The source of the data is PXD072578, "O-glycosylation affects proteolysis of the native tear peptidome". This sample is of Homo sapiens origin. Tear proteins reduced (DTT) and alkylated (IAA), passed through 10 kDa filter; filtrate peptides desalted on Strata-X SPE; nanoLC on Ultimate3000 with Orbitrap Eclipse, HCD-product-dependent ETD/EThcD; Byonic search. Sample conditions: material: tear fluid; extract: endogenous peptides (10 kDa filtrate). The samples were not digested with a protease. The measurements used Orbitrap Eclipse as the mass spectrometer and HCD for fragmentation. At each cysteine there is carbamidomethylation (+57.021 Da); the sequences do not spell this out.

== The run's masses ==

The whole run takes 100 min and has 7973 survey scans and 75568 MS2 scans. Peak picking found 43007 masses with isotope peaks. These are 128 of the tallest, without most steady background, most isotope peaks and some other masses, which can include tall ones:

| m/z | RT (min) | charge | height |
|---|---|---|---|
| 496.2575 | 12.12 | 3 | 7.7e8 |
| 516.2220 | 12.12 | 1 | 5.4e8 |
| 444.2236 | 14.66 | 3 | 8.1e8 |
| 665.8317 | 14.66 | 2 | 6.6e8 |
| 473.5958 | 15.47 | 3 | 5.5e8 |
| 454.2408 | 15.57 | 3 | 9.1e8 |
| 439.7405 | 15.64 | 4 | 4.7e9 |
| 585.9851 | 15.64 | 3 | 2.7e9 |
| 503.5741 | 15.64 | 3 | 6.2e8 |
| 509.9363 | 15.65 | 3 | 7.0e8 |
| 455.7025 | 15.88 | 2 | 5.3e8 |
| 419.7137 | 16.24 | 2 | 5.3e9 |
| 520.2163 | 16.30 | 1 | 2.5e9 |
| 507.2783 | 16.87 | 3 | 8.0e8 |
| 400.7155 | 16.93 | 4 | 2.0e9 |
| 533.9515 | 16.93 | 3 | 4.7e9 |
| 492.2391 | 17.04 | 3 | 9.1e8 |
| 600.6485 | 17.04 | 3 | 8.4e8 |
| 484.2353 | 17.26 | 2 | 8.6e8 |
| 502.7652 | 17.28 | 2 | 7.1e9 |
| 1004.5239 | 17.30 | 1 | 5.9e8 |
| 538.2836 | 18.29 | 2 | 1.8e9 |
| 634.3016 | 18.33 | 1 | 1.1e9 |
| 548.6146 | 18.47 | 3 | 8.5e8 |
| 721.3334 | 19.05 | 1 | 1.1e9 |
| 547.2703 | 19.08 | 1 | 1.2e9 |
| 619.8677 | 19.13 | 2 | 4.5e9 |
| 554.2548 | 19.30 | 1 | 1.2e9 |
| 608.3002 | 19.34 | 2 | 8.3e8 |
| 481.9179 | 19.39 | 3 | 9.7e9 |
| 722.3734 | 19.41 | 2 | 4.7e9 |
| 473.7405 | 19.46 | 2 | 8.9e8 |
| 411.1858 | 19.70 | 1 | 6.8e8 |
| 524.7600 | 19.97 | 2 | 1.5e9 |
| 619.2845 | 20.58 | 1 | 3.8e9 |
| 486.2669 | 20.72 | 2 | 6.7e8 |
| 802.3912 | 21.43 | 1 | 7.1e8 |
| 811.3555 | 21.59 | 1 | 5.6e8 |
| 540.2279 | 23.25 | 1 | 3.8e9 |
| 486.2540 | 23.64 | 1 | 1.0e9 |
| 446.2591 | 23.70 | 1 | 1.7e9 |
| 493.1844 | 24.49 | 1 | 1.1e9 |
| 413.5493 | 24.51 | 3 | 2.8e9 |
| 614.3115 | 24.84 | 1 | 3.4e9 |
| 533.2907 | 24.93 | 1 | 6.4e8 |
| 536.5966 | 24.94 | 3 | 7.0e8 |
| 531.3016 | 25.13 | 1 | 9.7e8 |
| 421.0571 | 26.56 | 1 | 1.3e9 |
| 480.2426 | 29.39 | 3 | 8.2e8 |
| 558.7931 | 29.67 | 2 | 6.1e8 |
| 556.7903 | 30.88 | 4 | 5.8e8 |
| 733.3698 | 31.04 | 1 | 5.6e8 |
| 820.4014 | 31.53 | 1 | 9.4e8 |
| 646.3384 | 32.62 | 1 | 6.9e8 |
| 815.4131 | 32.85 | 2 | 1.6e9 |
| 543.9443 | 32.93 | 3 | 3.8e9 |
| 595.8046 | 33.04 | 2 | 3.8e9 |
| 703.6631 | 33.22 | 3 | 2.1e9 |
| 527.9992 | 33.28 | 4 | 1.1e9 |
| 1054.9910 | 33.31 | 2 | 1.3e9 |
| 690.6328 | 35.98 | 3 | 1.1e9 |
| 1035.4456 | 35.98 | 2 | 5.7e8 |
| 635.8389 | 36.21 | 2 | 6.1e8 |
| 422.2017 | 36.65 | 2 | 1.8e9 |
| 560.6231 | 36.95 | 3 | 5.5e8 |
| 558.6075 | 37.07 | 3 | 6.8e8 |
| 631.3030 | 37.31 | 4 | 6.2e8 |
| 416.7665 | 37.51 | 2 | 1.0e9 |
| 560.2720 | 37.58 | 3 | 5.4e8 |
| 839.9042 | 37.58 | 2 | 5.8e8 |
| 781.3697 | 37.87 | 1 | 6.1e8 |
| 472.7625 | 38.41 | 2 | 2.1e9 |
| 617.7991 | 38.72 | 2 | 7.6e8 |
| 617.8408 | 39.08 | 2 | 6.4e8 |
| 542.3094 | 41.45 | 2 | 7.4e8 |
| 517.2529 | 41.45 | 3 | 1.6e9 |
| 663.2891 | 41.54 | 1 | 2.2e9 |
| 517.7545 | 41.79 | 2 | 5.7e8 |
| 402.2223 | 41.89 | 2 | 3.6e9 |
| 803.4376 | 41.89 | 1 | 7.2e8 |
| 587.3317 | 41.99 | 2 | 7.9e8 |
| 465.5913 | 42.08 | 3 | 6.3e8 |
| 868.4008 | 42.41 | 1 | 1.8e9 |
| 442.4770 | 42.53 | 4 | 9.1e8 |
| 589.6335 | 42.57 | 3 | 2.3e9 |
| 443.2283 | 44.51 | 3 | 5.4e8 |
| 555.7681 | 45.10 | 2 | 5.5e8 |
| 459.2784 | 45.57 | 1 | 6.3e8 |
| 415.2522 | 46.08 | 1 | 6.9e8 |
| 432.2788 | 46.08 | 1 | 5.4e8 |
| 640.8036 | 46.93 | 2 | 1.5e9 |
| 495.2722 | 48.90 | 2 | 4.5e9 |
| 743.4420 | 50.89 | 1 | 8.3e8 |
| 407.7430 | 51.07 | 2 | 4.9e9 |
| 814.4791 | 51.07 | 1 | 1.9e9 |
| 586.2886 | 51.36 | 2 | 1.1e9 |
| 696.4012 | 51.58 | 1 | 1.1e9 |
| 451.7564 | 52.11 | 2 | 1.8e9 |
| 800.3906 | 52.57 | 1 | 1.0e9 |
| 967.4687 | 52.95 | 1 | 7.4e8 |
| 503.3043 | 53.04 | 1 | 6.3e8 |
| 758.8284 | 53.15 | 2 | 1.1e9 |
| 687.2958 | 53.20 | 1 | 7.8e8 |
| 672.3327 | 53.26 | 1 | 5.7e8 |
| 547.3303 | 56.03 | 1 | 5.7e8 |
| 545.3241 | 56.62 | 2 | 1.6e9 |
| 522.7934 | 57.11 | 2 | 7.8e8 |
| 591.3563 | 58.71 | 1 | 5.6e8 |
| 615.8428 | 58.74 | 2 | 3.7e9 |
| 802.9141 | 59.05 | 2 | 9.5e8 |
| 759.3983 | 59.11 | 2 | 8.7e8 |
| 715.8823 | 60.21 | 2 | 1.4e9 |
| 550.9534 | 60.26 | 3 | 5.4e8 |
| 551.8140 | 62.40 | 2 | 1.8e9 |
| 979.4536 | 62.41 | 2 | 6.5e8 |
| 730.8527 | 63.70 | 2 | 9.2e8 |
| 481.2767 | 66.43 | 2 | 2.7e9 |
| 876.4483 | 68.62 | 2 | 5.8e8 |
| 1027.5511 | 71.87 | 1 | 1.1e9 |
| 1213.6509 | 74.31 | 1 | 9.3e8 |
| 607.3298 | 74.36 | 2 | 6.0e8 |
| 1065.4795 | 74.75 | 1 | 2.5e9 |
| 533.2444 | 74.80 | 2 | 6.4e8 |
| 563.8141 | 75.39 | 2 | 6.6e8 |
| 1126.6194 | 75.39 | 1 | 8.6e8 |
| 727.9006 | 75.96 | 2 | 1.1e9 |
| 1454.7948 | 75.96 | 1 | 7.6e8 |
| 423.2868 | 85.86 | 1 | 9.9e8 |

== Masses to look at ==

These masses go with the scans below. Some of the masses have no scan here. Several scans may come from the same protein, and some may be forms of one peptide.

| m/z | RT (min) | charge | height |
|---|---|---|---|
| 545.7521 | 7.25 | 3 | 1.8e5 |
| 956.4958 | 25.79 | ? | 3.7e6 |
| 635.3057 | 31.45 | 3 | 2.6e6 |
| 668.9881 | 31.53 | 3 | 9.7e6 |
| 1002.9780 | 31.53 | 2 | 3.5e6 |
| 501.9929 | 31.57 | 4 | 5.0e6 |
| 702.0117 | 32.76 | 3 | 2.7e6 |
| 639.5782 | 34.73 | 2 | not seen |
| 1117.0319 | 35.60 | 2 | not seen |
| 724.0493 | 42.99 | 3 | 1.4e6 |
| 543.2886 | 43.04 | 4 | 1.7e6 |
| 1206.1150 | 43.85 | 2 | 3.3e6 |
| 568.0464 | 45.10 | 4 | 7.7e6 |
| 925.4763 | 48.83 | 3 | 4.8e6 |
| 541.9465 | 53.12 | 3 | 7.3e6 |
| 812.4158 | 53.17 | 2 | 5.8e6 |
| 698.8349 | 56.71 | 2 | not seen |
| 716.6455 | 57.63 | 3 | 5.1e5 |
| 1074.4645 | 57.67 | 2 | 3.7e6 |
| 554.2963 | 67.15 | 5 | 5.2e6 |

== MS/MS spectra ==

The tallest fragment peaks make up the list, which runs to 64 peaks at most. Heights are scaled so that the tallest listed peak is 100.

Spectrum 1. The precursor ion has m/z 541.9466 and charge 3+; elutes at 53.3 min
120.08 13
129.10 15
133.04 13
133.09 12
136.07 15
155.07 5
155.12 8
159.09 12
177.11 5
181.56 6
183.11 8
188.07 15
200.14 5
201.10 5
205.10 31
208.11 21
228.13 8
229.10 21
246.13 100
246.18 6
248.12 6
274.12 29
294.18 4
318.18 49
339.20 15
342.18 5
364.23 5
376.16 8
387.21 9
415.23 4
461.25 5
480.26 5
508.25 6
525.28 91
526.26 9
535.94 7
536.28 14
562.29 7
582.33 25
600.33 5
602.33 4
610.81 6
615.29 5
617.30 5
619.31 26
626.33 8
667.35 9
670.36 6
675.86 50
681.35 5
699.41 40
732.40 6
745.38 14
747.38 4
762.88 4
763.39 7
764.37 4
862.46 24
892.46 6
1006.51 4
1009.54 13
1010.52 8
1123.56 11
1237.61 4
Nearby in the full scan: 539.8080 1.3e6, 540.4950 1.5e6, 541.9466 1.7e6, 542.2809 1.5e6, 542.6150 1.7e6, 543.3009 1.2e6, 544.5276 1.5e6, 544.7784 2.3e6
Putative IDs:
1) CLLNNFYPREAKV	confident, 99%
Protein: Immunoglobulin kappa constant (IGKC, P01834) (or a close relative)
Fragment matches: 120.08 = Imm-F; 133.04 = a1; 136.07 = Imm-Y; 200.14 = internal AK; 246.13 = a2; 246.18 = y2; 274.12 = b2; 376.16 = internal NNF; 387.21 = b3; 535.94 = prec-H2O+++; 536.28 = prec-H2O+++ 13C; 562.29 = y9++; 582.33 = internal PREAK; 610.81 = y10-NH3++; 615.29 = b5; 619.31 = y10++; 667.35 = y11-NH3++; 675.86 = y11++; 699.41 = y6; 732.40 = y12++; 862.46 = y7; 1009.54 = y8; 1237.61 = y10

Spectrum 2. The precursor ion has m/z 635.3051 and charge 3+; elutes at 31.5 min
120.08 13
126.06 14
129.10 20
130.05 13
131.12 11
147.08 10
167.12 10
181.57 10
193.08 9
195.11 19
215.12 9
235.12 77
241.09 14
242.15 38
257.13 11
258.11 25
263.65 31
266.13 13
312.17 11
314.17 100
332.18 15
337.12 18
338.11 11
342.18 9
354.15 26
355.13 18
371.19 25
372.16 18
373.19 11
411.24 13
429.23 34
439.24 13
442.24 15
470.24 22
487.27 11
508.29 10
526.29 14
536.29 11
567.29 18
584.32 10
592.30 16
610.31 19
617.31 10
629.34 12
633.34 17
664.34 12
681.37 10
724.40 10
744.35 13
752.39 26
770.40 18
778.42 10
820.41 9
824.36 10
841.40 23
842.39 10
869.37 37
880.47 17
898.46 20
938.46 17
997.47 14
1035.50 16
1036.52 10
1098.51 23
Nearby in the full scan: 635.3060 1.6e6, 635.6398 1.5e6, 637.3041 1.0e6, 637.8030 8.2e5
Putative IDs:
1) HQGLSSPVTKSFNRGEC	probable, 90%
Protein: Immunoglobulin kappa constant (IGKC, P01834) (or a close relative)
Fragment matches: 120.08 = Imm-F; 266.13 = b2; 592.30 = b6-H2O; 610.31 = b6; 869.37 = y7; 997.47 = y8; 1098.51 = y9

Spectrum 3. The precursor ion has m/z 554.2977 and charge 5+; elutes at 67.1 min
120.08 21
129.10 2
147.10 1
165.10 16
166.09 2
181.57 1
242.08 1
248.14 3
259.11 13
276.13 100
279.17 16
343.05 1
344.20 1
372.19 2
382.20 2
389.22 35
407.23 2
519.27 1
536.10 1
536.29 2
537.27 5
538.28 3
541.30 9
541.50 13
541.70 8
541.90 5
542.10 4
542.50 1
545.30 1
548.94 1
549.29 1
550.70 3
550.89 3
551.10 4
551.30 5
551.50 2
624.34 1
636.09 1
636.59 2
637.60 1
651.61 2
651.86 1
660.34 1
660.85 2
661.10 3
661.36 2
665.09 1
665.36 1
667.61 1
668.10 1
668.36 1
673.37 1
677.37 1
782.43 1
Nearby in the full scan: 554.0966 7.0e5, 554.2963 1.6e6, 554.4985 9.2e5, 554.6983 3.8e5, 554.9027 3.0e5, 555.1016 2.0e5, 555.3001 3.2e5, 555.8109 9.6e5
Putative IDs: none found

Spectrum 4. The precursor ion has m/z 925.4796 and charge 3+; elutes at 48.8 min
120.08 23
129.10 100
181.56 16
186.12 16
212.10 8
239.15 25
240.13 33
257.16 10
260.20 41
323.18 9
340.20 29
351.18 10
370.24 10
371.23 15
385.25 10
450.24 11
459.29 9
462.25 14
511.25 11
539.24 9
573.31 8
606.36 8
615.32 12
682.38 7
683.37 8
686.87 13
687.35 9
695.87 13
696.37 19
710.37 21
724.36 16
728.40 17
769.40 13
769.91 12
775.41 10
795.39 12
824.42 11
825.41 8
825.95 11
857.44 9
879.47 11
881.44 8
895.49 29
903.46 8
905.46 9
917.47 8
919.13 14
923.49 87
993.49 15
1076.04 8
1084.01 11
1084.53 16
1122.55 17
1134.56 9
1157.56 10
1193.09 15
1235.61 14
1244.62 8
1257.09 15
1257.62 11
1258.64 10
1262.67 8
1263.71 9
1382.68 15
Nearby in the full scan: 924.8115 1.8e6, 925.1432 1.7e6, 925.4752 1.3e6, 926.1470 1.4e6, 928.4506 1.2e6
Putative IDs: no reliable match

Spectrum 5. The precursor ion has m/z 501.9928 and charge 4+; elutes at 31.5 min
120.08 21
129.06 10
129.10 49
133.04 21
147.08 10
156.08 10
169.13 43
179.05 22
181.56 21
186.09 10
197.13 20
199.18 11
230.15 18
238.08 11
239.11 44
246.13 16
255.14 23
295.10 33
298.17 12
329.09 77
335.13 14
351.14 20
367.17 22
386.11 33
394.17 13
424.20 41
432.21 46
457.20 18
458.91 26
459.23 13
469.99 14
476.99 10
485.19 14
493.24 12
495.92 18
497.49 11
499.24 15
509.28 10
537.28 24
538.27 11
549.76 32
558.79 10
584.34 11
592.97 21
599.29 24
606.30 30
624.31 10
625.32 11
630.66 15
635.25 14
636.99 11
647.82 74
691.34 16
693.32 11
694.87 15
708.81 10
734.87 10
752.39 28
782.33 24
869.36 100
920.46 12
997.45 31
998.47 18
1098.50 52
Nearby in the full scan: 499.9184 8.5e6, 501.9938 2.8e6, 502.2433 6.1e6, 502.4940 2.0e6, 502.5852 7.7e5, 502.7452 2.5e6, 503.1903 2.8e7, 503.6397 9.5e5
Compared with scan 2, this peptide measures about 101.05 Da heavier. Recurring here: scan 2's y7, y8 and y9. Moved by the same mass: scan 2's b2 to 367.17 (b3 here).
Putative IDs:
1) THQGLSSPVTKSFNRGEC	confident, 99%
Protein: Immunoglobulin kappa constant (IGKC, P01834) (or a close relative)
Fragment matches: 120.08 = Imm-F; 133.04 = Imm-C(cam); 169.13 = internal PV-CO; 179.05 = y1; 186.09 = internal QG; 197.13 = internal PV; 230.15 = internal TK; 239.11 = b2; 367.17 = b3; 424.20 = b4; 432.21 = y11+++; 497.49 = prec-H2O++++; 499.24 = y8++; 509.28 = a5; 537.28 = b5; 549.76 = y9++; 599.29 = y10++; 606.30 = b6-H2O; 624.31 = b6; 635.25 = y5; 647.82 = y11++; 691.34 = y12++; 693.32 = b7-H2O; 782.33 = y6; 869.36 = y7; 997.45 = y8; 1098.50 = y9

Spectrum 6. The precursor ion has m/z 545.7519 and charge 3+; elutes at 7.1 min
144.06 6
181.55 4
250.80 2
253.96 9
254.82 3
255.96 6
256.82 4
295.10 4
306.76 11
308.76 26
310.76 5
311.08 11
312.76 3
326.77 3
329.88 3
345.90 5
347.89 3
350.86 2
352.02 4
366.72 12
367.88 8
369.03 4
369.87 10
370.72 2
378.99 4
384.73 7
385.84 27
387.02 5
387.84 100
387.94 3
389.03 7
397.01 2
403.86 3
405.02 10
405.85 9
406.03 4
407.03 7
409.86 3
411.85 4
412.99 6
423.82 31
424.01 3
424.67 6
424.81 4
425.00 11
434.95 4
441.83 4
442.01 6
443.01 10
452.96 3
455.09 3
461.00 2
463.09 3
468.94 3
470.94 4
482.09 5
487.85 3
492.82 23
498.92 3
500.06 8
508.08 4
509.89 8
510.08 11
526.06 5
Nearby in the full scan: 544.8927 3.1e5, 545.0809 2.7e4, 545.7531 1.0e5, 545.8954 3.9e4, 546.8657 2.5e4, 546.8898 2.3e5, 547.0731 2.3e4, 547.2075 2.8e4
Putative IDs: no peptide assigned

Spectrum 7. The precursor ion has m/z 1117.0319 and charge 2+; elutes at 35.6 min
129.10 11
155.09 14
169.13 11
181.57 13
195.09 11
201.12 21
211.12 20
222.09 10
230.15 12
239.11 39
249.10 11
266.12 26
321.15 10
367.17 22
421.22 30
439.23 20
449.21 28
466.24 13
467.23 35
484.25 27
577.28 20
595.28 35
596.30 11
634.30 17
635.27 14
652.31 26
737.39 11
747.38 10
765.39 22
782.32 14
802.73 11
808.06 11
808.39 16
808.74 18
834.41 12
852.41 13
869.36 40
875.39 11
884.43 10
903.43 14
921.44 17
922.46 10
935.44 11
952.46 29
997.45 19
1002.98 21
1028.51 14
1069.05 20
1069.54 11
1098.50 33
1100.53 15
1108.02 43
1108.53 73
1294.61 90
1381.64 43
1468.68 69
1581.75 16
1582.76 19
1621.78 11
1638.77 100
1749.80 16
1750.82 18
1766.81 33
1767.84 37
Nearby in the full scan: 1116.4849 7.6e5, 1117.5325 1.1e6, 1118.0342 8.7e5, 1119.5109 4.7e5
Against scan 5, this peptide measures about 228.11 Da heavier. Shared peaks include that scan's y5, y6, y7, y8 and y9. Moved by the same mass: scan 5's b2 to 467.23 (b4 here), b3 to 595.28 (b5 here), b4 to 652.31 (b6 here), b5 to 765.39 (b7 here), b6 to 852.41 (b8 here).
Putative IDs:
1) EVTHQGLSSPVTKSFNRGEC	confident, 99%
Protein: Immunoglobulin kappa constant (IGKC, P01834) (or a close relative)
Fragment matches: 201.12 = a2; 230.15 = internal TK; 239.11 = internal TH; 266.12 = internal HQ; 367.17 = internal THQ; 439.23 = a4; 449.21 = b4-H2O; 466.24 = internal VTHQ; 467.23 = b4; 577.28 = b5-H2O; 595.28 = b5; 634.30 = b6-H2O; 635.27 = y5; 652.31 = b6; 737.39 = a7; 747.38 = b7-H2O; 765.39 = b7; 782.32 = y6; 834.41 = b8-H2O; 852.41 = b8; 869.36 = y7; 921.44 = b9-H2O; 952.46 = y17++; 997.45 = y8; 1002.98 = y18++; 1098.50 = y9; 1108.02 = prec-H2O++; 1108.53 = prec-NH3++; 1294.61 = y11; 1381.64 = y12; 1468.68 = y13; 1581.75 = y14; 1582.76 = y14 13C; 1621.78 = y15-NH3; 1638.77 = y15; 1749.80 = y16-NH3

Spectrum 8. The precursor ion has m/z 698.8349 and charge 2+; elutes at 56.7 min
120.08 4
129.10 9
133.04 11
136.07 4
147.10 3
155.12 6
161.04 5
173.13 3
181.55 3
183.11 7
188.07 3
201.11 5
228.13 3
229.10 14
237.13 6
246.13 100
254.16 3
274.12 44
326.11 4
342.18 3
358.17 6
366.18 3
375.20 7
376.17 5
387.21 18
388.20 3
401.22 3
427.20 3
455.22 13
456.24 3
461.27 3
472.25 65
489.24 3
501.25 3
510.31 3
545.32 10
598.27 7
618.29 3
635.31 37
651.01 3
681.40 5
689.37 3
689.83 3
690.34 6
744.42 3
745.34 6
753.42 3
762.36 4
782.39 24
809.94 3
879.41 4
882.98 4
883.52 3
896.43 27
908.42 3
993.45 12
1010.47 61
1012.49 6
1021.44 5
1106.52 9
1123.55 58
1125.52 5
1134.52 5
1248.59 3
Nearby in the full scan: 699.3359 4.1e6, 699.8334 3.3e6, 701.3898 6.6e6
Compared with scan 1, the neutral mass is about 227.16 Da lighter. Recurring here: scan 1's b2 and b3. Shifted by that mass: that scan's y6 to 472.25 (y4 here), y7 to 635.31 (y5 here), y8 to 782.39 (y6 here), y10 to 1010.47 (y8 here).
Putative IDs:
1) CLLNNFYPREA	confident, 99%
Protein: Immunoglobulin kappa constant (IGKC, P01834) (or a close relative)
Fragment matches: 120.08 = Imm-F; 133.04 = a1; 136.07 = Imm-Y; 246.13 = a2; 254.16 = internal PR; 274.12 = b2; 342.18 = internal LNN; 358.17 = y3-NH3; 375.20 = y3; 387.21 = b3; 455.22 = y4-NH3; 472.25 = y4; 489.24 = internal LNNF; 501.25 = b4; 598.27 = b5-NH3; 618.29 = y5-NH3; 635.31 = y5; 689.83 = prec-H2O++; 745.34 = b6-NH3; 762.36 = b6; 782.39 = y6; 896.43 = y7; 993.45 = y8-NH3; 1010.47 = y8; 1106.52 = y9-NH3; 1123.55 = y9

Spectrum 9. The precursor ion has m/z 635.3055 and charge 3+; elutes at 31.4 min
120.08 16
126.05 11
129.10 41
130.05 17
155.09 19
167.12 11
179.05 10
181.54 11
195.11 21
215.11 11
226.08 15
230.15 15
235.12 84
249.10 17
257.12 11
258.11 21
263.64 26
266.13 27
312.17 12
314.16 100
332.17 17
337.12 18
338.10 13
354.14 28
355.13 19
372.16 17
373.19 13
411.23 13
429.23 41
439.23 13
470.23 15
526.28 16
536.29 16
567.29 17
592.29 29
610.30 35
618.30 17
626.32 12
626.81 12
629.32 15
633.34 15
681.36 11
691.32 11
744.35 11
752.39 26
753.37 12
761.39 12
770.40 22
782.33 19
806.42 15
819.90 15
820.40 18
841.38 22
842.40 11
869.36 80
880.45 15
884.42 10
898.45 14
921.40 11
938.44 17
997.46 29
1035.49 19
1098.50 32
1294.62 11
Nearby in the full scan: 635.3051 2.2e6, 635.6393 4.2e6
The same precursor as scan 2 and at about the same time. Recurring here: that scan's b2, b6, y7, y8 and y9.
Putative IDs:
1) HQGLSSPVTKSFNRGEC	confident, 99%
Protein: Immunoglobulin kappa constant (IGKC, P01834) (or a close relative)
Fragment matches: 120.08 = Imm-F; 179.05 = y1; 249.10 = b2-NH3; 266.13 = b2; 592.29 = b6-H2O; 610.30 = b6; 626.32 = b12-H2O++; 626.81 = b12-NH3++; 691.32 = y12++; 761.39 = b14-H2O++; 770.40 = b14++; 782.33 = y6; 806.42 = b8; 819.90 = y15++; 820.40 = y15++ 13C; 869.36 = y7; 997.46 = y8; 1098.50 = y9; 1294.62 = y11

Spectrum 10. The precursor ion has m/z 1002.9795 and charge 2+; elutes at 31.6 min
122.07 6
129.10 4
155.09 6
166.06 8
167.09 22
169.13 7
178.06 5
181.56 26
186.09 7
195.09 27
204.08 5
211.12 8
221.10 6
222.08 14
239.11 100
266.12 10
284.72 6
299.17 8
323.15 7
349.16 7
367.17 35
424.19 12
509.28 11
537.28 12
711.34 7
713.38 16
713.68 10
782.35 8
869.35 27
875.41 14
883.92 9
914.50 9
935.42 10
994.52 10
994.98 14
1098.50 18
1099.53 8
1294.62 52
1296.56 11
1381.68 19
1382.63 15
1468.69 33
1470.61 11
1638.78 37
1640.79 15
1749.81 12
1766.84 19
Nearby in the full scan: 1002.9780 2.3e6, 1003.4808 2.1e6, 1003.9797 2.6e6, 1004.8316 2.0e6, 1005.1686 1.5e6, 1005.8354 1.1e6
Same neutral mass as scan 5, at another charge and at about the same time. Shared peaks include scan 5's b2, b3, b4, b5, y7 and y9.
Putative IDs:
1) THQGLSSPVTKSFNRGEC	probable, 90%
Protein: Immunoglobulin kappa constant (IGKC, P01834) (or a close relative)
Fragment matches: 186.09 = internal QG; 211.12 = a2; 221.10 = b2-H2O; 239.11 = b2; 266.12 = internal HQ; 323.15 = internal HQG; 349.16 = b3-H2O; 367.17 = b3; 424.19 = b4; 509.28 = a5; 537.28 = b5; 711.34 = b7; 869.35 = y7; 875.41 = y16-NH3++; 883.92 = y16++; 1098.50 = y9; 1294.62 = y11; 1468.69 = y13; 1638.78 = y15; 1749.81 = y16-NH3; 1766.84 = y16

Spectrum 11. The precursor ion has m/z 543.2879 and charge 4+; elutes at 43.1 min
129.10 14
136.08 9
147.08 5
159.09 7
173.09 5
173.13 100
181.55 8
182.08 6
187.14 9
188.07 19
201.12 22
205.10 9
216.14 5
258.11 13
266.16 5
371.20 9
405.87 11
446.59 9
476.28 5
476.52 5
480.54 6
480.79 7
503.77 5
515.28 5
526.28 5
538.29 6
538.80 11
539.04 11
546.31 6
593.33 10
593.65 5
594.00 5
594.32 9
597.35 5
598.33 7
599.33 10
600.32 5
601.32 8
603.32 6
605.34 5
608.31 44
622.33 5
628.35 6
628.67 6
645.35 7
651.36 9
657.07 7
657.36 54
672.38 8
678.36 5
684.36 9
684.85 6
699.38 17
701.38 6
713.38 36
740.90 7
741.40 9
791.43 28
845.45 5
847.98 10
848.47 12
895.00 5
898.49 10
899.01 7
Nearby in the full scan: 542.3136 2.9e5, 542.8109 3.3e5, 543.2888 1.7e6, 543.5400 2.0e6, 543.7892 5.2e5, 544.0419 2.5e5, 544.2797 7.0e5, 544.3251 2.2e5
Putative IDs:
1) SLSSTLTLSKADYEKHKVY	probable, 90%
Protein: Immunoglobulin kappa constant (IGKC, P01834) (or a close relative)
Fragment matches: 136.08 = Imm-Y; 173.13 = a2; 182.08 = y1; 201.12 = b2; 538.80 = prec-H2O++++; 539.04 = prec-NH3++++; 546.31 = y4; 594.32 = b12-NH3++; 599.33 = y15+++; 628.35 = y16+++; 657.36 = y17+++; 684.36 = b13++; 740.90 = y12++; 741.40 = y12++ 13C; 791.43 = y13++; 847.98 = y14++; 898.49 = y15++

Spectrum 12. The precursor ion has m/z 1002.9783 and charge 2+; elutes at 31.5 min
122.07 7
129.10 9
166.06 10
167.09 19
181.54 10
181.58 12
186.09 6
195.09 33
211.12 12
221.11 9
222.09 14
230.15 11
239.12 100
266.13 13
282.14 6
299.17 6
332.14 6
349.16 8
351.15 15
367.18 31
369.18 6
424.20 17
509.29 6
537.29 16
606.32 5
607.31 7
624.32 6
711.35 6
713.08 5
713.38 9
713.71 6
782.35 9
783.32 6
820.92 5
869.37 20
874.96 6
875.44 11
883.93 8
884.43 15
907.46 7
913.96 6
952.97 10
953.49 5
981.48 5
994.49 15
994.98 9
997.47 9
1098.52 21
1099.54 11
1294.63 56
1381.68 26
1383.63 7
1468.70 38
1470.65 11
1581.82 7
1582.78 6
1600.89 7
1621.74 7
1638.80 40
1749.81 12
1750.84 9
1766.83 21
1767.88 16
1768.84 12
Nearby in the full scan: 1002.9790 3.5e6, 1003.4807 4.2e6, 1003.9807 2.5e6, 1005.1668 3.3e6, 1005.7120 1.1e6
The same neutral mass as scan 5, in a different charge state and at about the same time. Shared peaks include scan 5's b2, b3, b4, b5, b6, y7, y8 and y9.
Putative IDs:
1) THQGLSSPVTKSFNRGEC	confident, 99%
Protein: Immunoglobulin kappa constant (IGKC, P01834) (or a close relative)
Fragment matches: 211.12 = a2; 221.11 = b2-H2O; 230.15 = internal TK; 239.12 = b2; 266.13 = internal HQ; 299.17 = internal QGL; 349.16 = b3-H2O; 367.18 = b3; 424.20 = b4; 509.29 = a5; 537.29 = b5; 606.32 = b6-H2O; 624.32 = b6; 711.35 = b7; 782.35 = y6; 820.92 = b15++; 869.37 = y7; 875.44 = y16-NH3++; 883.93 = y16++; 884.43 = y16++ 13C; 907.46 = b9; 913.96 = b17++; 994.49 = prec-NH3++; 997.47 = y8; 1098.52 = y9; 1294.63 = y11; 1381.68 = y12; 1468.70 = y13; 1621.74 = y15-NH3; 1638.80 = y15; 1749.81 = y16-NH3; 1766.83 = y16

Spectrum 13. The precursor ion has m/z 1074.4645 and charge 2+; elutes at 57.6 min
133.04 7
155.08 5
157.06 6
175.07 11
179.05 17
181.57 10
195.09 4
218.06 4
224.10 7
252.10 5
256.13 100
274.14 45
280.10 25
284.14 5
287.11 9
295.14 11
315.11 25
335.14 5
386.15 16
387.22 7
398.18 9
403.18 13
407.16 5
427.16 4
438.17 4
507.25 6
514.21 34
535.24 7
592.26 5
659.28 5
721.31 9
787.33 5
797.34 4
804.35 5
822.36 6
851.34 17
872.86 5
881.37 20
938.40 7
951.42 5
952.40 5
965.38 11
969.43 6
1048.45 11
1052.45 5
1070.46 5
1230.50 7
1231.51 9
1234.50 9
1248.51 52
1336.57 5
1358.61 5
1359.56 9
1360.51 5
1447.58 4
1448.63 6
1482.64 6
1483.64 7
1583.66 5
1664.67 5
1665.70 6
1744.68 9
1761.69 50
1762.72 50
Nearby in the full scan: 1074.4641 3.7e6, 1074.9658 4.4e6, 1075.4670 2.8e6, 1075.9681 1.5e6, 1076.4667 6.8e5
Putative IDs:
1) SSVLPGCAQPWNHGETFTC	confident, 99%
Protein: Immunoglobulin alpha-2 heavy chain (P0DOX2) (or a close relative)
Fragment matches: 133.04 = Imm-C(cam); 155.08 = internal PG; 157.06 = b2-H2O; 175.07 = b2; 179.05 = y1; 195.09 = internal HG; 218.06 = internal GC; 256.13 = b3-H2O; 274.14 = b3; 280.10 = y2; 284.14 = internal PW; 315.11 = internal PGC; 386.15 = internal PGCA; 387.22 = b4; 427.16 = y3; 514.21 = internal PGCAQ; 535.24 = internal PWNH; 592.26 = internal PWNHG; 721.31 = internal PWNHGE; 851.34 = y7; 872.86 = y15-NH3++; 881.37 = y15++; 965.38 = y8; 1230.50 = y10-H2O; 1231.51 = y10-NH3; 1248.51 = y10; 1359.56 = y11-NH3; 1447.58 = y12; 1664.67 = y14; 1744.68 = y15-NH3; 1761.69 = y15

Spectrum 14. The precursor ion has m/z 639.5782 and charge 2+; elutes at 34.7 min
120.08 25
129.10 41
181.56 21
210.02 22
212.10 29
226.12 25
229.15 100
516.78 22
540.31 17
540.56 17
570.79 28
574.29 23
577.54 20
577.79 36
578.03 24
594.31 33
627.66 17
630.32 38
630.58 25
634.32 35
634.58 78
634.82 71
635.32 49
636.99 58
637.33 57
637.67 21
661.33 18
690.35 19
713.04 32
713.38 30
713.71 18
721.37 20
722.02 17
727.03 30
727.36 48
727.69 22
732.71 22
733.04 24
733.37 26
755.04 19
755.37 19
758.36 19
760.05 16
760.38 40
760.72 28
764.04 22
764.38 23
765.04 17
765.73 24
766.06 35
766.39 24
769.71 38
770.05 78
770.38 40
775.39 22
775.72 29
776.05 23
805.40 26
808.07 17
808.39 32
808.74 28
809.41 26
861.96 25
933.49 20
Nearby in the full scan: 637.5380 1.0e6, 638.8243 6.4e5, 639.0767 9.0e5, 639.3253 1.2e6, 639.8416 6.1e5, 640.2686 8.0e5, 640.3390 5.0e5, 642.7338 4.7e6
Putative IDs: no confident match

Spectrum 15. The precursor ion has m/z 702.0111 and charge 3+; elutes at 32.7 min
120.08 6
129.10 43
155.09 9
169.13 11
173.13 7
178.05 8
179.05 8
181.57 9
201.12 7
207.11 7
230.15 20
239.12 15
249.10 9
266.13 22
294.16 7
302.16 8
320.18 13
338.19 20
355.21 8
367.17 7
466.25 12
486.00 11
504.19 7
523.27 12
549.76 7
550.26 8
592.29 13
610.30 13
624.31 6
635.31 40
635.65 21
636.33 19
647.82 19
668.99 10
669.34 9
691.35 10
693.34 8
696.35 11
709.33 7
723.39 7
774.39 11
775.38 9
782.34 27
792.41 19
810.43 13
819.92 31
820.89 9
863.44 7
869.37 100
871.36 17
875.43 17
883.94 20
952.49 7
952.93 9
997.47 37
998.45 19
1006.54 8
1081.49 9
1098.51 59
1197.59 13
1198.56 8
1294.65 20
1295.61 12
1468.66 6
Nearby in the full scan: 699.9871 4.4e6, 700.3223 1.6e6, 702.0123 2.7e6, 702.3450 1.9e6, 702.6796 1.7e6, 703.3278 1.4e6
Compared with scan 10, this peptide measures about 99.07 Da heavier. Recurring here: that scan's y7, y9, y13 and y16++. Moved by the same mass: scan 10's b2 to 338.19 (b3 here), b3 to 466.25 (b4 here), b4 to 523.27 (b5 here), b7 to 810.43 (b8 here).
Putative IDs:
1) VTHQGLSSPVTKSFNRGEC	confident, 99%
Protein: Immunoglobulin kappa constant (IGKC, P01834) (or a close relative)
Fragment matches: 120.08 = Imm-F; 173.13 = a2; 179.05 = y1; 201.12 = b2; 230.15 = internal TK; 239.12 = internal TH; 266.13 = internal HQ; 320.18 = b3-H2O; 338.19 = b3; 367.17 = internal THQ; 466.25 = b4; 504.19 = y4-NH3; 523.27 = b5; 549.76 = y9++; 550.26 = y9++ 13C; 647.82 = y11++; 691.35 = y12++; 696.35 = prec-NH3+++; 723.39 = b7; 782.34 = y6; 792.41 = b15++; 810.43 = b8; 819.92 = y15++; 869.37 = y7; 875.43 = y16-NH3++; 883.94 = y16++; 997.47 = y8; 1006.54 = b10; 1081.49 = y9-NH3; 1098.51 = y9; 1197.59 = y10; 1294.65 = y11; 1468.66 = y13

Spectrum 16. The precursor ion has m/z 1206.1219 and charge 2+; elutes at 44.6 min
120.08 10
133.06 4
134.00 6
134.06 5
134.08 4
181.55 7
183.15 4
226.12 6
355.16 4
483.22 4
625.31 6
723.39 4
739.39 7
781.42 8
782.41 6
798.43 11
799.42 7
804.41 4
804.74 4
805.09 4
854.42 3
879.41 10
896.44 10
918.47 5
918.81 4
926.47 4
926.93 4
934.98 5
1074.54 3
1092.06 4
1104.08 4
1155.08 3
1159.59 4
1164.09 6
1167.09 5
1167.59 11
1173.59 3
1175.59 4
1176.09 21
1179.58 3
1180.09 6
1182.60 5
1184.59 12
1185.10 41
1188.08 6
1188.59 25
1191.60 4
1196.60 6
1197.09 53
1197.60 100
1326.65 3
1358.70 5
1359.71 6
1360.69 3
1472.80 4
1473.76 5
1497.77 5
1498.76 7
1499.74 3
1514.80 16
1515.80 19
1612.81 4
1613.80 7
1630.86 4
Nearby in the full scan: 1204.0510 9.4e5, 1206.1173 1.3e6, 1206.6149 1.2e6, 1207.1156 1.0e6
Putative IDs: none found

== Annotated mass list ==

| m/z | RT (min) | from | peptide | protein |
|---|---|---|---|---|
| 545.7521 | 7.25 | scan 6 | unlabelled | - |
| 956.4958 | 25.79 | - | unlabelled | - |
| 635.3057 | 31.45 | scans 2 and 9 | HQGLSSPVTKSFNRGEC | IGKC (or a close relative) |
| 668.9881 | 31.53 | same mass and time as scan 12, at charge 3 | THQGLSSPVTKSFNRGEC | IGKC (or a close relative) |
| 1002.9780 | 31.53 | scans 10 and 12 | THQGLSSPVTKSFNRGEC | IGKC (or a close relative) |
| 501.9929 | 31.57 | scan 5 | THQGLSSPVTKSFNRGEC | IGKC (or a close relative) |
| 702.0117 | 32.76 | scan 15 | VTHQGLSSPVTKSFNRGEC | IGKC (or a close relative) |
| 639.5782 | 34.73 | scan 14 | unlabelled | - |
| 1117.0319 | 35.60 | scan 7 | EVTHQGLSSPVTKSFNRGEC | IGKC (or a close relative) |
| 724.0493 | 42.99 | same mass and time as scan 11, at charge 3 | SLSSTLTLSKADYEKHKVY | IGKC (or a close relative) |
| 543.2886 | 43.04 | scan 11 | SLSSTLTLSKADYEKHKVY | IGKC (or a close relative) |
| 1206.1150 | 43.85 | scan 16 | unlabelled | - |
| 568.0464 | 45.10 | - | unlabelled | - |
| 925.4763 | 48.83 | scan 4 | unlabelled | - |
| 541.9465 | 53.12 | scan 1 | CLLNNFYPREAKV | IGKC (or a close relative) |
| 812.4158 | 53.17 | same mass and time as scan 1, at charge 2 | CLLNNFYPREAKV | IGKC (or a close relative) |
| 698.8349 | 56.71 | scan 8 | CLLNNFYPREA | IGKC (or a close relative) |
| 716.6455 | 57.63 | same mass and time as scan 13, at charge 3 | SSVLPGCAQPWNHGETFTC | Immunoglobulin alpha-2 heavy chain (P0DOX2) (or a close relative) |
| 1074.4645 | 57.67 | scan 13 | SSVLPGCAQPWNHGETFTC | Immunoglobulin alpha-2 heavy chain (P0DOX2) (or a close relative) |
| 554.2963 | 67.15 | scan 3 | unlabelled | - |

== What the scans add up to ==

- Scans 1, 2, 5, 7, 8, 9, 10, 11, 12 and 15: 7 peptides of Immunoglobulin kappa constant (IGKC, P01834). These scans cover residues 27-39, 67-85 and 88-107 of its 107 residues. Each could also come from a close relative.